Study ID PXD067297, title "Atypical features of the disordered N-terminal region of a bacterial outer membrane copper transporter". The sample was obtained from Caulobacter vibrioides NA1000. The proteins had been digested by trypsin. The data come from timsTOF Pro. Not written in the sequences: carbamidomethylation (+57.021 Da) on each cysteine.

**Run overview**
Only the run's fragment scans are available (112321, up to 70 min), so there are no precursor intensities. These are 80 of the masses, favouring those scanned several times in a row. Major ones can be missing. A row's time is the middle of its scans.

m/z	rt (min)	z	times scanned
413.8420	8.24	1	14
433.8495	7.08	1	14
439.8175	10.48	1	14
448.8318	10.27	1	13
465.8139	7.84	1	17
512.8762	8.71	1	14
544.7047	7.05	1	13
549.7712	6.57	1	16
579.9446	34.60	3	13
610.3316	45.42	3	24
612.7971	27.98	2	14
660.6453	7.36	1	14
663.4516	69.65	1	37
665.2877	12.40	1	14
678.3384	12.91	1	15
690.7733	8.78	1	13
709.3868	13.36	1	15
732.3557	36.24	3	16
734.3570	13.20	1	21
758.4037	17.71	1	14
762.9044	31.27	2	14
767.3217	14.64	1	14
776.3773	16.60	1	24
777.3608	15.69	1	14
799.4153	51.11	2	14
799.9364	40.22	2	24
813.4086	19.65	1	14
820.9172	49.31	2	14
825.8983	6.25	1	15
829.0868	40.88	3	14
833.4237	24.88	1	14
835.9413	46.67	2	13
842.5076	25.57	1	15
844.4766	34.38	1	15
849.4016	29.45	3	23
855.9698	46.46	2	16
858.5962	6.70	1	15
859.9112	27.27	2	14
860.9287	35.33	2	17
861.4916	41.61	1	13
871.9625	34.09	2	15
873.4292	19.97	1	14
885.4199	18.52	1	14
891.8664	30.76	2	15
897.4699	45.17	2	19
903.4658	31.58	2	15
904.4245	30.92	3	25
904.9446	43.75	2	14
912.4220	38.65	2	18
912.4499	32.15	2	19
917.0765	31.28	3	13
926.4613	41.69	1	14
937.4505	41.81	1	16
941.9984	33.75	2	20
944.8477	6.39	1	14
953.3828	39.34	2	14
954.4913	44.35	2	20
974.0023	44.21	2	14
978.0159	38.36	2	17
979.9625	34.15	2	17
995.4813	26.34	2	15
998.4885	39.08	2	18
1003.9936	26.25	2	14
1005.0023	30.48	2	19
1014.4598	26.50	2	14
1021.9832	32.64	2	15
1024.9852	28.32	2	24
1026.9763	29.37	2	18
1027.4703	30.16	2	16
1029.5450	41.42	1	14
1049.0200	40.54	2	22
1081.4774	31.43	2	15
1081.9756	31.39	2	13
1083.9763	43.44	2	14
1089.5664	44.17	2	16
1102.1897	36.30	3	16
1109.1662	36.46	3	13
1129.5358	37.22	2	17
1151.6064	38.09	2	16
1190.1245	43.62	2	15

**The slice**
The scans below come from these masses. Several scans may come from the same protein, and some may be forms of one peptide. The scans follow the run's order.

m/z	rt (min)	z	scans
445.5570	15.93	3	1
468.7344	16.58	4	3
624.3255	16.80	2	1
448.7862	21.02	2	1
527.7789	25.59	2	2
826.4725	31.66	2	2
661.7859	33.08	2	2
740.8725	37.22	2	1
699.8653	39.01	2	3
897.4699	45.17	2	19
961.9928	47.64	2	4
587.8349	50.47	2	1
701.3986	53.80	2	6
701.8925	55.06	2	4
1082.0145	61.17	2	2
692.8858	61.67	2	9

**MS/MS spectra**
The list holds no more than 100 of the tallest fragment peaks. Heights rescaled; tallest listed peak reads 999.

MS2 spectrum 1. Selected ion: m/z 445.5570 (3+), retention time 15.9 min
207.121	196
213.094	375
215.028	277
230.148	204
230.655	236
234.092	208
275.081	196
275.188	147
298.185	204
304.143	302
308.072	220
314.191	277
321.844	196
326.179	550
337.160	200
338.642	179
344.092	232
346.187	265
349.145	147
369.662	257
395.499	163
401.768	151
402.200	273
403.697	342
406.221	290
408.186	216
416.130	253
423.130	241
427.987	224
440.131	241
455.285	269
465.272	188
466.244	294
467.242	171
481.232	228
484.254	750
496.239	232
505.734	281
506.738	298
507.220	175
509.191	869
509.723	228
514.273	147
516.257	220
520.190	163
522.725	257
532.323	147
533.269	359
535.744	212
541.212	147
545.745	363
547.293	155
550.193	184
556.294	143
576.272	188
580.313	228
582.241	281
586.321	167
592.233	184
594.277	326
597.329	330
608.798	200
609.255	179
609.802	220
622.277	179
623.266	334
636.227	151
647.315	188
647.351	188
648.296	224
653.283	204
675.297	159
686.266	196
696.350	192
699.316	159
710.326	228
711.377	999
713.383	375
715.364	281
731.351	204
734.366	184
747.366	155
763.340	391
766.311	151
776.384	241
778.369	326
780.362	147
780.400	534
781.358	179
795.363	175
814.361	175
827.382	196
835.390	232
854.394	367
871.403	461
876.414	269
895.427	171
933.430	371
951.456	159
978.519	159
Peak annotations: 213.094 = y2; 326.179 = y3; 484.254 = y5; 597.329 = y6; 711.377 = y7; 871.403 = y8; 230.148 = b2; 608.798 = y11-NH3++; 496.239 = b9-H2O++
Ranked matches:
1. TKPHCNIGTIGH (99%)
Source protein: Elongation factor Tu (tufA, Q99QM0)

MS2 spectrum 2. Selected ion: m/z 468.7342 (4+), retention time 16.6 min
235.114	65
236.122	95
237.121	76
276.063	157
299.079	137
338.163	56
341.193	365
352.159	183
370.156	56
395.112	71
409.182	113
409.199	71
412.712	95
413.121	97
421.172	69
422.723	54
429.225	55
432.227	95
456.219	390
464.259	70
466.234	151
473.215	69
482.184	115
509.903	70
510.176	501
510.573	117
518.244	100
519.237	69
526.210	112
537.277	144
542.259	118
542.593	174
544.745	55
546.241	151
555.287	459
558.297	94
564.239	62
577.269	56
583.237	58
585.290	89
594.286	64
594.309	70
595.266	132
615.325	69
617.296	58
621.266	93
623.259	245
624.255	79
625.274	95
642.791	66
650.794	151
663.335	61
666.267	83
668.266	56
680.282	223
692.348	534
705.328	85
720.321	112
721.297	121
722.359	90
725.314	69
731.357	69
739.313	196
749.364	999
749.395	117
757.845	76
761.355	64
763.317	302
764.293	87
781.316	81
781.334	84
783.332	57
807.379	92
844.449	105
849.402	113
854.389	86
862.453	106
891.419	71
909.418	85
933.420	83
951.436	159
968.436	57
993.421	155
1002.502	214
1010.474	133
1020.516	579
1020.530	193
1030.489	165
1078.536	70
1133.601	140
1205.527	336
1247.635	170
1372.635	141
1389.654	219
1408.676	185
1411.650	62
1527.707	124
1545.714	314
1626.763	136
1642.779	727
Peak annotations: 341.193 = y3; 456.219 = y4; 555.287 = y5; 692.348 = y6; 749.364 = y7; 862.453 = y8; 1020.516 = y10; 1133.601 = y11; 1408.676 = y13; 1545.714 = y14; 1642.779 = y15; 464.259 = b4; 739.313 = b6; 370.156 = b6++; 909.418 = b8; 1010.474 = b9; 537.277 = y5-H2O; 338.163 = y6-NH3++; 731.357 = y7-H2O; 844.449 = y8-H2O; 422.723 = y8-H2O++; 1002.502 = y10-H2O; 558.297 = y11-H2O++; 1527.707 = y14-H2O; 721.297 = b6-H2O; 891.419 = b8-H2O; 757.845 = b14-NH3++; 854.389 = b16-H2O++; 276.063 = int CN[+0.9840]; 352.159 = int HVD; 409.182 = int GHVD; 413.121 = int HCN[+0.9840]; 510.176 = int PHCN[+0.9840]; 526.210 = int HCN[+0.9840]I; 623.259 = int PHCN[+0.9840]I; 680.282 = int PHCN[+0.9840]IG
Ranked matches:
1. TKPHCN[+0.9840]IGTIGHVDHGK (90%)
Source protein: Elongation factor Tu (tufA, Q99QM0)

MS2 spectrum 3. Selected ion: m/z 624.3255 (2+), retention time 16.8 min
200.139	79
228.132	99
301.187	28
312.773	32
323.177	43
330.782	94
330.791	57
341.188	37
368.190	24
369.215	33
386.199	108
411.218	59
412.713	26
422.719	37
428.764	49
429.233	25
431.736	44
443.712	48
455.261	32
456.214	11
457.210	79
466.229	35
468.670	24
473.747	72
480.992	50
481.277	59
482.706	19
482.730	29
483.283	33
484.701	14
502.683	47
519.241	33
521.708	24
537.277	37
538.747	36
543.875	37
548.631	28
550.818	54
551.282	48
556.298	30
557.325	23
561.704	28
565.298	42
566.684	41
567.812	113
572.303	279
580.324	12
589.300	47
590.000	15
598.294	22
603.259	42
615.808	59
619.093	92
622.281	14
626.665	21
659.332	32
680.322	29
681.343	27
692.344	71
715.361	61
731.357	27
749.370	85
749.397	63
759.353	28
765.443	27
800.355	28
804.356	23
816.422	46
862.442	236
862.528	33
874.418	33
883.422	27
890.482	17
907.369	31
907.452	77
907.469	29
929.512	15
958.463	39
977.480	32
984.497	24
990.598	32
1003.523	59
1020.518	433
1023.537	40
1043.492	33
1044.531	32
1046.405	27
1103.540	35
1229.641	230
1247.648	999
Against scan 2, this peptide measures about 624.27 Da lighter. The peaks in common include scan 2's y3, y4, y6, y7, y8 and y10. Shifted by that mass: that scan's b9 to 386.199 (b4 here).
Peak annotations: 341.188 = y3; 456.214 = y4; 692.344 = y6; 749.370 = y7; 862.442 = y8; 431.736 = y8++; 1020.518 = y10; 228.132 = b2; 386.199 = b4; 556.298 = b6; 907.469 = b9; 1044.531 = b10; 551.282 = b11++; 537.277 = y5-H2O; 731.357 = y7-H2O; 422.719 = y8-H2O++; 473.747 = y9-NH3++; 368.190 = b4-H2O; 481.277 = b5-H2O; 200.139 = a2; 615.808 = precursor-NH3++; 1247.648 = precursor
Ranked matches:
1. NIGTIGHVDHGK (99%)
Source protein: Elongation factor Tu (tufA, Q99QM0)

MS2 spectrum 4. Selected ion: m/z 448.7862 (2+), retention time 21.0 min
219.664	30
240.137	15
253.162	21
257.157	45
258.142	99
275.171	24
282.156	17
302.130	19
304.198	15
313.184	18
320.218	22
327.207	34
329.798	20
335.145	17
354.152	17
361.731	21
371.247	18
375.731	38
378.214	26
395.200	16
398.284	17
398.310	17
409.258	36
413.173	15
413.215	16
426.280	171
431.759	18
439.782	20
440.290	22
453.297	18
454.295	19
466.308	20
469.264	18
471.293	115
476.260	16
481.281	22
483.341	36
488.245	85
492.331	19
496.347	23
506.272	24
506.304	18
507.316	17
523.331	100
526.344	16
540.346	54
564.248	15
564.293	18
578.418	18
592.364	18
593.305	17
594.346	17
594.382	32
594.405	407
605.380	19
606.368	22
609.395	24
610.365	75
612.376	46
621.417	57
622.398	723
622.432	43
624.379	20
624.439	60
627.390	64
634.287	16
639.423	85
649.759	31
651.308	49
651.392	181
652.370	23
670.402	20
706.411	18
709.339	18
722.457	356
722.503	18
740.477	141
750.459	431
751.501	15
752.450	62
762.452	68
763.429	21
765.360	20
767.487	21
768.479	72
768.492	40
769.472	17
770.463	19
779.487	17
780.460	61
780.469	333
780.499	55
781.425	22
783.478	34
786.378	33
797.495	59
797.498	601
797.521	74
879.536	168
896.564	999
Peak annotations: 275.171 = y2; 471.293 = y4; 627.390 = y5; 740.477 = y6; 797.498 = y7; 426.280 = b4; 523.331 = b5; 622.398 = b6; 750.459 = b7; 375.731 = b7++; 257.157 = y2-H2O; 258.142 = y2-NH3; 610.365 = y5-NH3; 780.469 = y7-NH3; 409.258 = b4-NH3; 506.304 = b5-NH3; 253.162 = b5-H2O++; 605.380 = b6-NH3; 398.284 = a4; 594.405 = a6; 439.782 = precursor-H2O++; 896.564 = precursor; 466.308 = int IRPV
Ranked matches:
1. VGIRPVQK (99%)
Source protein: Elongation factor Tu (tufA, Q99QM0)

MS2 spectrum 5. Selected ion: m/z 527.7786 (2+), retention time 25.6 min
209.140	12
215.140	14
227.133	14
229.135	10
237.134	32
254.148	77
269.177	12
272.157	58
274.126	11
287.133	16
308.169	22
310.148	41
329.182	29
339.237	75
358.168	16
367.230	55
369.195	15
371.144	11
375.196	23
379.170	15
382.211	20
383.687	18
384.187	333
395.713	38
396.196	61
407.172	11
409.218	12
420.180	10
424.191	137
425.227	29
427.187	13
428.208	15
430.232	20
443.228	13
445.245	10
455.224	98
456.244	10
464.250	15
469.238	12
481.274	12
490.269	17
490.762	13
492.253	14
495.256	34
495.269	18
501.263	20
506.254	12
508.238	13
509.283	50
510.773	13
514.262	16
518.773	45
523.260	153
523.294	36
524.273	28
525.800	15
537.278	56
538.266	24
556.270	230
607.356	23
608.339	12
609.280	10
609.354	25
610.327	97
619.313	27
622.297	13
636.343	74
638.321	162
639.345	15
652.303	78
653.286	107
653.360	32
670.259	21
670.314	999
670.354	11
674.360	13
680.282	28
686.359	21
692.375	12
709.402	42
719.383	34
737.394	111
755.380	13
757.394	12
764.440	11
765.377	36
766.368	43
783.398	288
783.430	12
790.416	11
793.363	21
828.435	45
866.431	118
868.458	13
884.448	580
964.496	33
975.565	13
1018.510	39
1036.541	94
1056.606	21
Peak annotations: 384.187 = y3; 455.224 = y4; 556.270 = y5; 670.314 = y6; 783.398 = y7; 884.448 = y8; 272.157 = b3; 538.266 = y5-H2O; 652.303 = y6-H2O; 653.286 = y6-NH3; 766.368 = y7-NH3; 383.687 = y7-NH3++; 866.431 = y8-H2O; 254.148 = b3-H2O; 367.230 = b4-H2O; 481.274 = b5-H2O; 653.360 = b7-H2O; 790.416 = b8-H2O; 395.713 = b8-H2O++; 445.245 = b9-H2O++; 518.773 = precursor-H2O++; 209.140 = int HV-CO; 215.140 = int IT; 237.134 = int HV; 287.133 = int NTA; 308.169 = int AHV; 310.148 = int TAH; 329.182 = int TIN; 409.218 = int TAHV; 424.191 = int NTAH; 430.232 = int TINT
Ranked matches:
1. GITINTAHVE (99%)
Source protein: Elongation factor Tu (tufA, Q99QM0)

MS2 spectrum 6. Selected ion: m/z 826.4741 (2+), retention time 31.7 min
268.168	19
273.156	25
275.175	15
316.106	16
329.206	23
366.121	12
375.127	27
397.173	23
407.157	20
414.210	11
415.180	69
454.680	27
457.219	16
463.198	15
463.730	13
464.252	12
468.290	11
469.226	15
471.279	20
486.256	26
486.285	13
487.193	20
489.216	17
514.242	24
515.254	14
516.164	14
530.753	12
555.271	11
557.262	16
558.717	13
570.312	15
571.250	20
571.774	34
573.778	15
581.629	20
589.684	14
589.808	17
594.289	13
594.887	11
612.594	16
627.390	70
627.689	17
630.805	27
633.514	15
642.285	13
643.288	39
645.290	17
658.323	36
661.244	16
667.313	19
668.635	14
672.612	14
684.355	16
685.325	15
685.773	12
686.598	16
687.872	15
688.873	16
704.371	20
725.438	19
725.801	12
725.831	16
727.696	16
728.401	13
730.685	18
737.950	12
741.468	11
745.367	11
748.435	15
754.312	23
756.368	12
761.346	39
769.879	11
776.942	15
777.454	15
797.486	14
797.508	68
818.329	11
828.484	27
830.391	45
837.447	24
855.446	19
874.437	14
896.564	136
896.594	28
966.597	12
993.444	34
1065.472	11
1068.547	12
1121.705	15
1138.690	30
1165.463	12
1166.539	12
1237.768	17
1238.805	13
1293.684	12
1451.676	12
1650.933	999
Relative to scan 4, the neutral mass is about 755.38 Da heavier. The peaks in common include scan 4's y2, y5 and y7.
Peak annotations: 275.175 = y2; 627.390 = y5; 797.508 = y7; 896.564 = y8; 1138.690 = y10; 1237.768 = y11; 748.435 = y13++; 776.942 = y14++; 415.180 = b4; 514.242 = b5; 643.288 = b6; 756.368 = b7; 855.446 = b8; 397.173 = b4-H2O; 837.447 = b8-H2O; 486.256 = a5
Ranked matches:
1. VGEEVEIVGIRPVQK (99%)
Source protein: Elongation factor Tu (tufA, Q99QM0)

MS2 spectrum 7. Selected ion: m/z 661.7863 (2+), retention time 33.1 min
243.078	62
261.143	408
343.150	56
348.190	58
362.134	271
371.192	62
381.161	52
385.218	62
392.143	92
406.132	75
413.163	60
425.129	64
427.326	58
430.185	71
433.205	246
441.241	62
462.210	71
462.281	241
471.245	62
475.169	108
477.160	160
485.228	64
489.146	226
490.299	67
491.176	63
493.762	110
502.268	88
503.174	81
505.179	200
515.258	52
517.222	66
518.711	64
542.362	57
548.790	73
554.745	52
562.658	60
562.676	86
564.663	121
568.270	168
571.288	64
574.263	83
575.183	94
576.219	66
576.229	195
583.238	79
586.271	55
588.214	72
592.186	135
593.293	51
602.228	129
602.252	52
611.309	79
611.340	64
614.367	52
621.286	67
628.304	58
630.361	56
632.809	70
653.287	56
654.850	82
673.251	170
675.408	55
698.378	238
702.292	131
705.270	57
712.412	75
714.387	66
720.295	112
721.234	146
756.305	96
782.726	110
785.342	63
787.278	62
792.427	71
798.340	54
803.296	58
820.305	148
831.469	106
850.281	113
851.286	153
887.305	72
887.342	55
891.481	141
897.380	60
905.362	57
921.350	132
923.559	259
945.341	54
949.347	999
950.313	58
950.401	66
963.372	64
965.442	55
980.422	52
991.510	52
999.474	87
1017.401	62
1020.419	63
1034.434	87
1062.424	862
Peak annotations: 261.143 = y2; 362.134 = b3; 576.229 = b5; 820.305 = b7; 949.347 = b8; 1062.424 = b9; 673.251 = b6-H2O; 756.305 = b7-CH4SO; 921.350 = a8; 1034.434 = a9; 477.160 = int DM[+15.9949]VD; 489.146 = int DDEE
Ranked matches:
1. VDM[+15.9949]VDDEELLE (98%)
Source protein: Elongation factor Tu (tufA, Q99QM0)

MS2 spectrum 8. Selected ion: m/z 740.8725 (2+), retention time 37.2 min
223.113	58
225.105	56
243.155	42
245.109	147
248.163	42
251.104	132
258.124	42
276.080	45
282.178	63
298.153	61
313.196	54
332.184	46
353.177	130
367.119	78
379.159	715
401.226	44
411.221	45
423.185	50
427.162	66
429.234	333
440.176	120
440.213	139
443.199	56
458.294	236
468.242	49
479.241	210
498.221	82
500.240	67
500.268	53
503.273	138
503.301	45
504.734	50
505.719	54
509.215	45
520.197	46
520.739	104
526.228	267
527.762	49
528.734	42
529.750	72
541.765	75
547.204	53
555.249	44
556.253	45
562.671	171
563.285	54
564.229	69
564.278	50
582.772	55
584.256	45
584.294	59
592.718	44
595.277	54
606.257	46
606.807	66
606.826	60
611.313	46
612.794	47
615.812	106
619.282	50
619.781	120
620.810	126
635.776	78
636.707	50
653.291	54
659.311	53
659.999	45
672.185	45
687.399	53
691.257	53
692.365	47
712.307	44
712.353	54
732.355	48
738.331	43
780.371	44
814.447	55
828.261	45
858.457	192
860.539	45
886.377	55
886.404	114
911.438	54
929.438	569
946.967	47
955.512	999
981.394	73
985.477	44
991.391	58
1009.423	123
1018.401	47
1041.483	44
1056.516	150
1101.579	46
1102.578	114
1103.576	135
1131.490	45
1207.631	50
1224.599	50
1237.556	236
Peak annotations: 248.163 = y2; 458.294 = y4; 401.226 = y7++; 858.457 = y8; 955.512 = y9; 1102.578 = y10; 615.812 = y11++; 251.104 = b2; 379.159 = b3; 526.228 = b4; 606.807 = y11-H2O++; 606.257 = b5-NH3; 732.355 = precursor-NH3++; 498.221 = int PGDDI; 1103.576 = y10 iso1
Ranked matches:
1. SYQFPGDDIPITK (99%)
Source protein: Elongation factor Tu (tufA, Q99QM0)

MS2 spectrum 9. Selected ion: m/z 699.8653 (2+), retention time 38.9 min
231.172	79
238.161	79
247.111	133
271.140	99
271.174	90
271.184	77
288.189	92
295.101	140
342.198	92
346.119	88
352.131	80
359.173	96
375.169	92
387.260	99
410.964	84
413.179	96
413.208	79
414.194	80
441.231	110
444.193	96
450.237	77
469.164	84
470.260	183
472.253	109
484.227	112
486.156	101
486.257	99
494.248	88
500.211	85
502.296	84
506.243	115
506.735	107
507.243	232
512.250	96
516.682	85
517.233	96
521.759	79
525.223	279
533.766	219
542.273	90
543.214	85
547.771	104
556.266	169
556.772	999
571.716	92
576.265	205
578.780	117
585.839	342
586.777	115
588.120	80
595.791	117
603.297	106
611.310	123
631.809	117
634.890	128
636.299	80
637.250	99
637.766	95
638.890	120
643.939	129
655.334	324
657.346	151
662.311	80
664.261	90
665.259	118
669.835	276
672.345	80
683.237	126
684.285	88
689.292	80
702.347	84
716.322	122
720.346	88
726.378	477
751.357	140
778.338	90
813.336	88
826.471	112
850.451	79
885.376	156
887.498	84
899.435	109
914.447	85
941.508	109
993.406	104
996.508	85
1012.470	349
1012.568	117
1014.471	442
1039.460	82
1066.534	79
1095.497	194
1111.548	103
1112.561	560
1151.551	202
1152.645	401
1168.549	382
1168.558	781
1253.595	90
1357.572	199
Peak annotations: 231.172 = y2; 288.189 = y3; 387.260 = y4; 342.198 = b3; 470.260 = b4; 655.334 = b6; 726.378 = b7; 1012.470 = b10; 1111.548 = b11; 1168.558 = b12; 1151.551 = b12-NH3
Ranked matches:
1. LLDQGQAGDNVGVL (99%)
Source protein: Elongation factor Tu (tufA, Q99QM0)

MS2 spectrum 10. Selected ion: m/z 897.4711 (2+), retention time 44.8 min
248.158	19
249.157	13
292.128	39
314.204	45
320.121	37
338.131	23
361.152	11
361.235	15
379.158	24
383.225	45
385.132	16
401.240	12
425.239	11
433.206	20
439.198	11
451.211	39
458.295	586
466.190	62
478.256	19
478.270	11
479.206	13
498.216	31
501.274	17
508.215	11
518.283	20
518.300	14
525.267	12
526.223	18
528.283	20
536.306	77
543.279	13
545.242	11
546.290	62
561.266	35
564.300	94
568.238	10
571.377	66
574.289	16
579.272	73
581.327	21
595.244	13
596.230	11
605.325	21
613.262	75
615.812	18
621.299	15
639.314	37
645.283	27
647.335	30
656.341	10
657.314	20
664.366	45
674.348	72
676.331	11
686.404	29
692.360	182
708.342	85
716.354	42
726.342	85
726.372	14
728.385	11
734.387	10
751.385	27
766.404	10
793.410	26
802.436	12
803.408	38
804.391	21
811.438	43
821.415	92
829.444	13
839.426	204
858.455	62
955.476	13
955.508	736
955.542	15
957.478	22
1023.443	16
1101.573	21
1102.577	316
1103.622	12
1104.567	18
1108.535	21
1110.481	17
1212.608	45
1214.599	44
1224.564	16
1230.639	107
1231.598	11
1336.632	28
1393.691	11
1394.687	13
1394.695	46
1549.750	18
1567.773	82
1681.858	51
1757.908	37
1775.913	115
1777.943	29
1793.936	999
Compared with scan 8, the neutral mass is about 313.20 Da heavier. Shared peaks include scan 8's y2, y4, y8, y9, y10 and y11++. Moved by the same mass: scan 8's b2 to 564.300 (b5 here), b3 to 692.360 (b6 here), b4 to 839.426 (b7 here).
Peak annotations: 248.158 = y2; 458.295 = y4; 571.377 = y5; 686.404 = y6; 858.455 = y8; 955.508 = y9; 478.256 = y9++; 1102.577 = y10; 1230.639 = y11; 615.812 = y11++; 1393.691 = y12; 1567.773 = y14; 314.204 = b3; 401.240 = b4; 564.300 = b5; 692.360 = b6; 839.426 = b7; 1108.535 = b10; 1336.632 = b12; 543.279 = y10-NH3++; 1212.608 = y11-H2O; 1549.750 = y14-H2O; 383.225 = b4-H2O; 546.290 = b5-H2O; 674.348 = b6-H2O; 821.415 = b7-H2O; 536.306 = a5; 664.366 = a6; 292.128 = int YQ; 320.121 = int SSY-H2O; 338.131 = int SSY; 379.158 = int SYQ; 385.132 = int PGDD; 439.198 = int YQF; 466.190 = int SSYQ; 498.216 = int PGDDI; 526.223 = int SYQF; 1394.687 = y12 iso1
Ranked matches:
1. LLSSYQFPGDDIPITK (99%)
Source protein: Elongation factor Tu (tufA, Q99QM0)

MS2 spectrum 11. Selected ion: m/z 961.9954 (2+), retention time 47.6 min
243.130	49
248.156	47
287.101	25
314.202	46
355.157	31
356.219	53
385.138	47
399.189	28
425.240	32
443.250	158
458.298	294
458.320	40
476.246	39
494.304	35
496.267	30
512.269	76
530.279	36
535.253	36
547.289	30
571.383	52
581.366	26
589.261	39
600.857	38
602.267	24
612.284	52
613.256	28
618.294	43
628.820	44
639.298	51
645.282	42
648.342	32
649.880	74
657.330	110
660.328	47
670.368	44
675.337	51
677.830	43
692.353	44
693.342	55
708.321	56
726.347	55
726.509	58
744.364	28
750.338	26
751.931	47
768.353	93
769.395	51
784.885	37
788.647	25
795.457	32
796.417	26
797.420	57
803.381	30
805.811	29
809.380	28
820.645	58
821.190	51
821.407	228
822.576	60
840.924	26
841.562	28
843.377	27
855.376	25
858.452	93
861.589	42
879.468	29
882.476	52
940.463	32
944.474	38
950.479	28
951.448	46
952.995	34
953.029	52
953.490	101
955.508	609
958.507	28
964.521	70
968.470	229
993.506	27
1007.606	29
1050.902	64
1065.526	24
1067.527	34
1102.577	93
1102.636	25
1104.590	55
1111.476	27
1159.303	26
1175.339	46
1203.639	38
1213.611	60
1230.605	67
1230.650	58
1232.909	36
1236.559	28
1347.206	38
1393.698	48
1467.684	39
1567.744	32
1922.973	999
Against scan 10, this peptide measures about 129.05 Da heavier. Shared peaks include scan 10's y4, y5, y8, y9, y10, y11, y12 and y14. Moved by the same mass: that scan's b3 to 443.250 (b4 here), b4 to 530.279 (b5 here), b5 to 693.342 (b6 here), b6 to 821.407 (b7 here), b7 to 968.470 (b8 here).
Peak annotations: 248.156 = y2; 458.298 = y4; 571.383 = y5; 858.452 = y8; 955.508 = y9; 1102.577 = y10; 1230.650 = y11; 1393.698 = y12; 1567.744 = y14; 840.924 = y15++; 243.130 = b2; 356.219 = b3; 443.250 = b4; 530.279 = b5; 693.342 = b6; 821.407 = b7; 968.470 = b8; 1065.526 = b9; 1213.611 = y11-NH3; 425.240 = b4-H2O; 512.269 = b5-H2O; 675.337 = b6-H2O; 803.381 = b7-H2O; 950.479 = b8-H2O; 951.448 = b8-NH3; 952.995 = precursor-H2O++; 953.490 = precursor-NH3++; 1922.973 = precursor; 385.138 = int PGDD
Ranked matches:
1. ELLSSYQFPGDDIPITK (99%)
Source protein: Elongation factor Tu (tufA, Q99QM0)

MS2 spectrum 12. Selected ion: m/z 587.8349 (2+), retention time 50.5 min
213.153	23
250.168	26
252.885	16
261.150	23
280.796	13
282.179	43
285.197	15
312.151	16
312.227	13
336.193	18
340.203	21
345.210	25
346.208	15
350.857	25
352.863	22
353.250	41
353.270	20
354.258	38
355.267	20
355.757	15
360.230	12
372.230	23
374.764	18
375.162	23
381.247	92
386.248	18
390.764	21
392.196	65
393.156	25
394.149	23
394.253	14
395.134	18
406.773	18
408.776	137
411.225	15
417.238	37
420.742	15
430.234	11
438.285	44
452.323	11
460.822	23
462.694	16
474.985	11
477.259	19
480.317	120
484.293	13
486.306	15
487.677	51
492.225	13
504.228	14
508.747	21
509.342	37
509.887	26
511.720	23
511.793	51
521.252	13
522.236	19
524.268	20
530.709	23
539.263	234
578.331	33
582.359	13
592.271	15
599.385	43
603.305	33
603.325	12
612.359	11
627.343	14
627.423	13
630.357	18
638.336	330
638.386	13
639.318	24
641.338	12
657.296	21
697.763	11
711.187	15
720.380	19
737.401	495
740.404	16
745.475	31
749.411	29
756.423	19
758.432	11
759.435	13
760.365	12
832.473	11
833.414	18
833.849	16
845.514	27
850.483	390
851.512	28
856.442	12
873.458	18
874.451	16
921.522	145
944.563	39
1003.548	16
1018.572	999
Peak annotations: 392.196 = y3; 539.263 = y4; 638.336 = y5; 737.401 = y6; 850.483 = y7; 921.522 = y8; 1018.572 = y9; 521.252 = y4-H2O; 522.236 = y4-NH3; 720.380 = y6-NH3; 282.179 = int PAL; 312.227 = int LVV; 381.247 = int VPAL; 393.156 = int FMN; 480.317 = int PALVV; 492.225 = int VFMN
Ranked matches:
1. GVPALVVFMNK (99%)
Source protein: Elongation factor Tu (tufA, Q99QM0)

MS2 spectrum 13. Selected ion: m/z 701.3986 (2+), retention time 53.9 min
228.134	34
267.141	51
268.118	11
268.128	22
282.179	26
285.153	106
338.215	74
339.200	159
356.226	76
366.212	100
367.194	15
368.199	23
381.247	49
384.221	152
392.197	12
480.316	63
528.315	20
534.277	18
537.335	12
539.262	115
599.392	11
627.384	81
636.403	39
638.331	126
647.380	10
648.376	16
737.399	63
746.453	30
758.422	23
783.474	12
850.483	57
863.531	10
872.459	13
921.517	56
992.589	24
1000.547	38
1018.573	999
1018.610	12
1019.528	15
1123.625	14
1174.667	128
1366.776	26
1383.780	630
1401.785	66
Relative to scan 12, the neutral mass is about 227.13 Da heavier. The peaks in common include that scan's y3, y4, y5, y6, y7, y8 and y9.
Peak annotations: 392.197 = y3; 539.262 = y4; 638.331 = y5; 737.399 = y6; 850.483 = y7; 921.517 = y8; 1018.573 = y9; 1174.667 = y11; 228.134 = b2; 285.153 = b3; 384.221 = b4; 863.531 = b9; 267.141 = b3-H2O; 268.128 = b3-NH3; 366.212 = b4-H2O; 367.194 = b4-NH3; 647.380 = b7-H2O; 648.376 = b7-NH3; 746.453 = b8-H2O; 992.589 = b10-H2O; 1123.625 = b11-H2O; 356.226 = a4; 1401.785 = precursor; 282.179 = int PAL; 381.247 = int VPAL; 480.316 = int PALVV; 627.384 = int PALVVF
Ranked matches:
1. QVGVPALVVFMNK (99%)
Source protein: Elongation factor Tu (tufA, Q99QM0)

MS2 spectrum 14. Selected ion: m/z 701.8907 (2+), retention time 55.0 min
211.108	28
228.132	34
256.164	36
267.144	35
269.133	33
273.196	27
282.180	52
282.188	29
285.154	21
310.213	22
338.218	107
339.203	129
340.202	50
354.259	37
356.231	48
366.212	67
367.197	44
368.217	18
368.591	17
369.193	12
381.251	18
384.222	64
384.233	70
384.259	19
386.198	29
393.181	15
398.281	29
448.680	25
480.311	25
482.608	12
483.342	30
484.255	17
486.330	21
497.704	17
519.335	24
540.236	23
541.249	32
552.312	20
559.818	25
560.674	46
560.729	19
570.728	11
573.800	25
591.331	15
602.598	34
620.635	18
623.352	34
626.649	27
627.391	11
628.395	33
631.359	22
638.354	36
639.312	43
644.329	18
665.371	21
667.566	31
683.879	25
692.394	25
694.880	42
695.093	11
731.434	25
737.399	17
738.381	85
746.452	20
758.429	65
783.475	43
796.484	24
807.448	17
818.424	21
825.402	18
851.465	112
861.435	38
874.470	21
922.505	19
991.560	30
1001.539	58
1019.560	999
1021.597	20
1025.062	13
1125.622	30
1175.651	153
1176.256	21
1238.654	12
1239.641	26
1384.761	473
Relative to scan 13, this peptide measures about 0.98 Da heavier. The peaks in common include that scan's b2, b3 and b4. Moved by the same mass: scan 13's y3 to 393.181, y5 to 639.312, y6 to 738.381, y7 to 851.465, y8 to 922.505.
Peak annotations: 393.181 = y3; 639.312 = y5; 738.381 = y6; 851.465 = y7; 922.505 = y8; 1019.560 = y9; 559.818 = y10++; 1175.651 = y11; 228.132 = b2; 285.154 = b3; 384.222 = b4; 552.312 = b6; 211.108 = b2-NH3; 267.144 = b3-H2O; 366.212 = b4-H2O; 367.197 = b4-NH3; 746.452 = b8-H2O; 1238.654 = b12-H2O; 1239.641 = b12-NH3; 256.164 = int VGV; 282.180 = int PAL; 381.251 = int VPAL
Ranked matches:
1. QVGVPALVVFMN[+0.9840]K (98%)
Source protein: Elongation factor Tu (tufA, Q99QM0)

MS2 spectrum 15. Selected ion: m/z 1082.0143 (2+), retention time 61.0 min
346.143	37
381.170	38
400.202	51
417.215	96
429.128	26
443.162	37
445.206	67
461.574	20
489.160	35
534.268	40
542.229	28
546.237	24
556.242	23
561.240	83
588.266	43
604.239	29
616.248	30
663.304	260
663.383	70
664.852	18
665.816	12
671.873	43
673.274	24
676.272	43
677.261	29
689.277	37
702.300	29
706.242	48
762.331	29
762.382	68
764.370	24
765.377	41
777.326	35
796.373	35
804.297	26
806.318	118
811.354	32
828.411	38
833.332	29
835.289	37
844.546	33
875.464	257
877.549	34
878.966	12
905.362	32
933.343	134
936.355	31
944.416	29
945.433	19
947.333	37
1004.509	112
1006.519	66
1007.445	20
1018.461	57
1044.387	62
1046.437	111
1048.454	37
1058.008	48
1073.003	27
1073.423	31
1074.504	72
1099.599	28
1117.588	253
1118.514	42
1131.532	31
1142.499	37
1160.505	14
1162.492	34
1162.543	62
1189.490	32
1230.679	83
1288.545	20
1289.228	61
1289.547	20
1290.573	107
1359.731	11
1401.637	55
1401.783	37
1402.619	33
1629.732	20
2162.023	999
Peak annotations: 534.268 = y4; 663.304 = y5; 762.382 = y6; 875.464 = y7; 1004.509 = y8; 1117.588 = y9; 1230.679 = y10; 1359.731 = y11; 346.143 = b3; 445.206 = b4; 804.297 = b7; 933.343 = b8; 1046.437 = b9; 1288.545 = b11; 1401.637 = b12; 1629.732 = b14; 1099.599 = y9-H2O; 542.229 = b5-H2O; 417.215 = a4; 1073.003 = precursor-H2O++; 1289.547 = b11 iso1
Ranked matches:
1. VDMVDDEELLELVEMEVR (99%)
Source protein: Elongation factor Tu (tufA, Q99QM0)

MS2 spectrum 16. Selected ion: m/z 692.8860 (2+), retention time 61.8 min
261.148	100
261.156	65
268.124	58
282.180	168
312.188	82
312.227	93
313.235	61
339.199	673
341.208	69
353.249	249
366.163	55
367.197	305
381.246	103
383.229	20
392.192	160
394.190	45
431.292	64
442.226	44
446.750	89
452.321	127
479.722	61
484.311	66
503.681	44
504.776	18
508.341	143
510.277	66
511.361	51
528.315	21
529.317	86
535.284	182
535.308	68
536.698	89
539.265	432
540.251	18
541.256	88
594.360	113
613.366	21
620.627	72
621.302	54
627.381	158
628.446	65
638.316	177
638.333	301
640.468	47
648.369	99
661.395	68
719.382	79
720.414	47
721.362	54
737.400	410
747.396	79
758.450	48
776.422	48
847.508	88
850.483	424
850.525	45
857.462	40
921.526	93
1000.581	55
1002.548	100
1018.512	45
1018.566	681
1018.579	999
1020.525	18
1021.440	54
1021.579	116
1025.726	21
Compared with scan 13, this peptide measures about 17.03 Da lighter. The peaks in common include scan 13's y3, y4, y5, y6, y7, y8 and y9. Shifted by that mass: scan 13's b4 to 367.197.
Peak annotations: 261.156 = y2; 392.192 = y3; 539.265 = y4; 638.333 = y5; 737.400 = y6; 850.483 = y7; 921.526 = y8; 1018.579 = y9; 367.197 = b4; 535.284 = b6; 648.369 = b7; 621.302 = y5-NH3; 339.199 = a4; 282.180 = int PAL; 312.227 = int LVV; 381.246 = int VPAL; 627.381 = int PALVVF
Ranked matches:
1. [-17.0265]-QVGVPALVVFMNK (99%)
Source protein: Elongation factor Tu (tufA, Q99QM0)

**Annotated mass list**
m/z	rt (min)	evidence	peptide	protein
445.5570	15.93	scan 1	TKPHCNIGTIGH	tufA
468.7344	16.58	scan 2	TKPHCN[+0.9840]IGTIGHVDHGK	tufA
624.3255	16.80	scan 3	NIGTIGHVDHGK	tufA
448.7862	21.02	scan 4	VGIRPVQK	tufA
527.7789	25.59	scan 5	GITINTAHVE	tufA
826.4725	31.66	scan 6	VGEEVEIVGIRPVQK	tufA
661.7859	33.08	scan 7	VDM[+15.9949]VDDEELLE	tufA
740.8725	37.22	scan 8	SYQFPGDDIPITK	tufA
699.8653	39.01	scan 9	LLDQGQAGDNVGVL	tufA
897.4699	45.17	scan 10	LLSSYQFPGDDIPITK	tufA
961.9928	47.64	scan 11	ELLSSYQFPGDDIPITK	tufA
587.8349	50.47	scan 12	GVPALVVFMNK	tufA
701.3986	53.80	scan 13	QVGVPALVVFMNK	tufA
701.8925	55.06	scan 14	QVGVPALVVFMN[+0.9840]K	tufA
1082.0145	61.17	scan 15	VDMVDDEELLELVEMEVR	tufA
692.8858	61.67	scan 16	[-17.0265]-QVGVPALVVFMNK	tufA

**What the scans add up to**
- Scans 1, 2, 3, 4, 5, 6, 7, 8, 9, 10, 11, 12, 13, 14, 15 and 16: 14 peptides of Elongation factor Tu (tufA, Q99QM0). These scans cover residues 9-25, 60-69, 125-172, 241-255 and 267-280 of its 396 residues.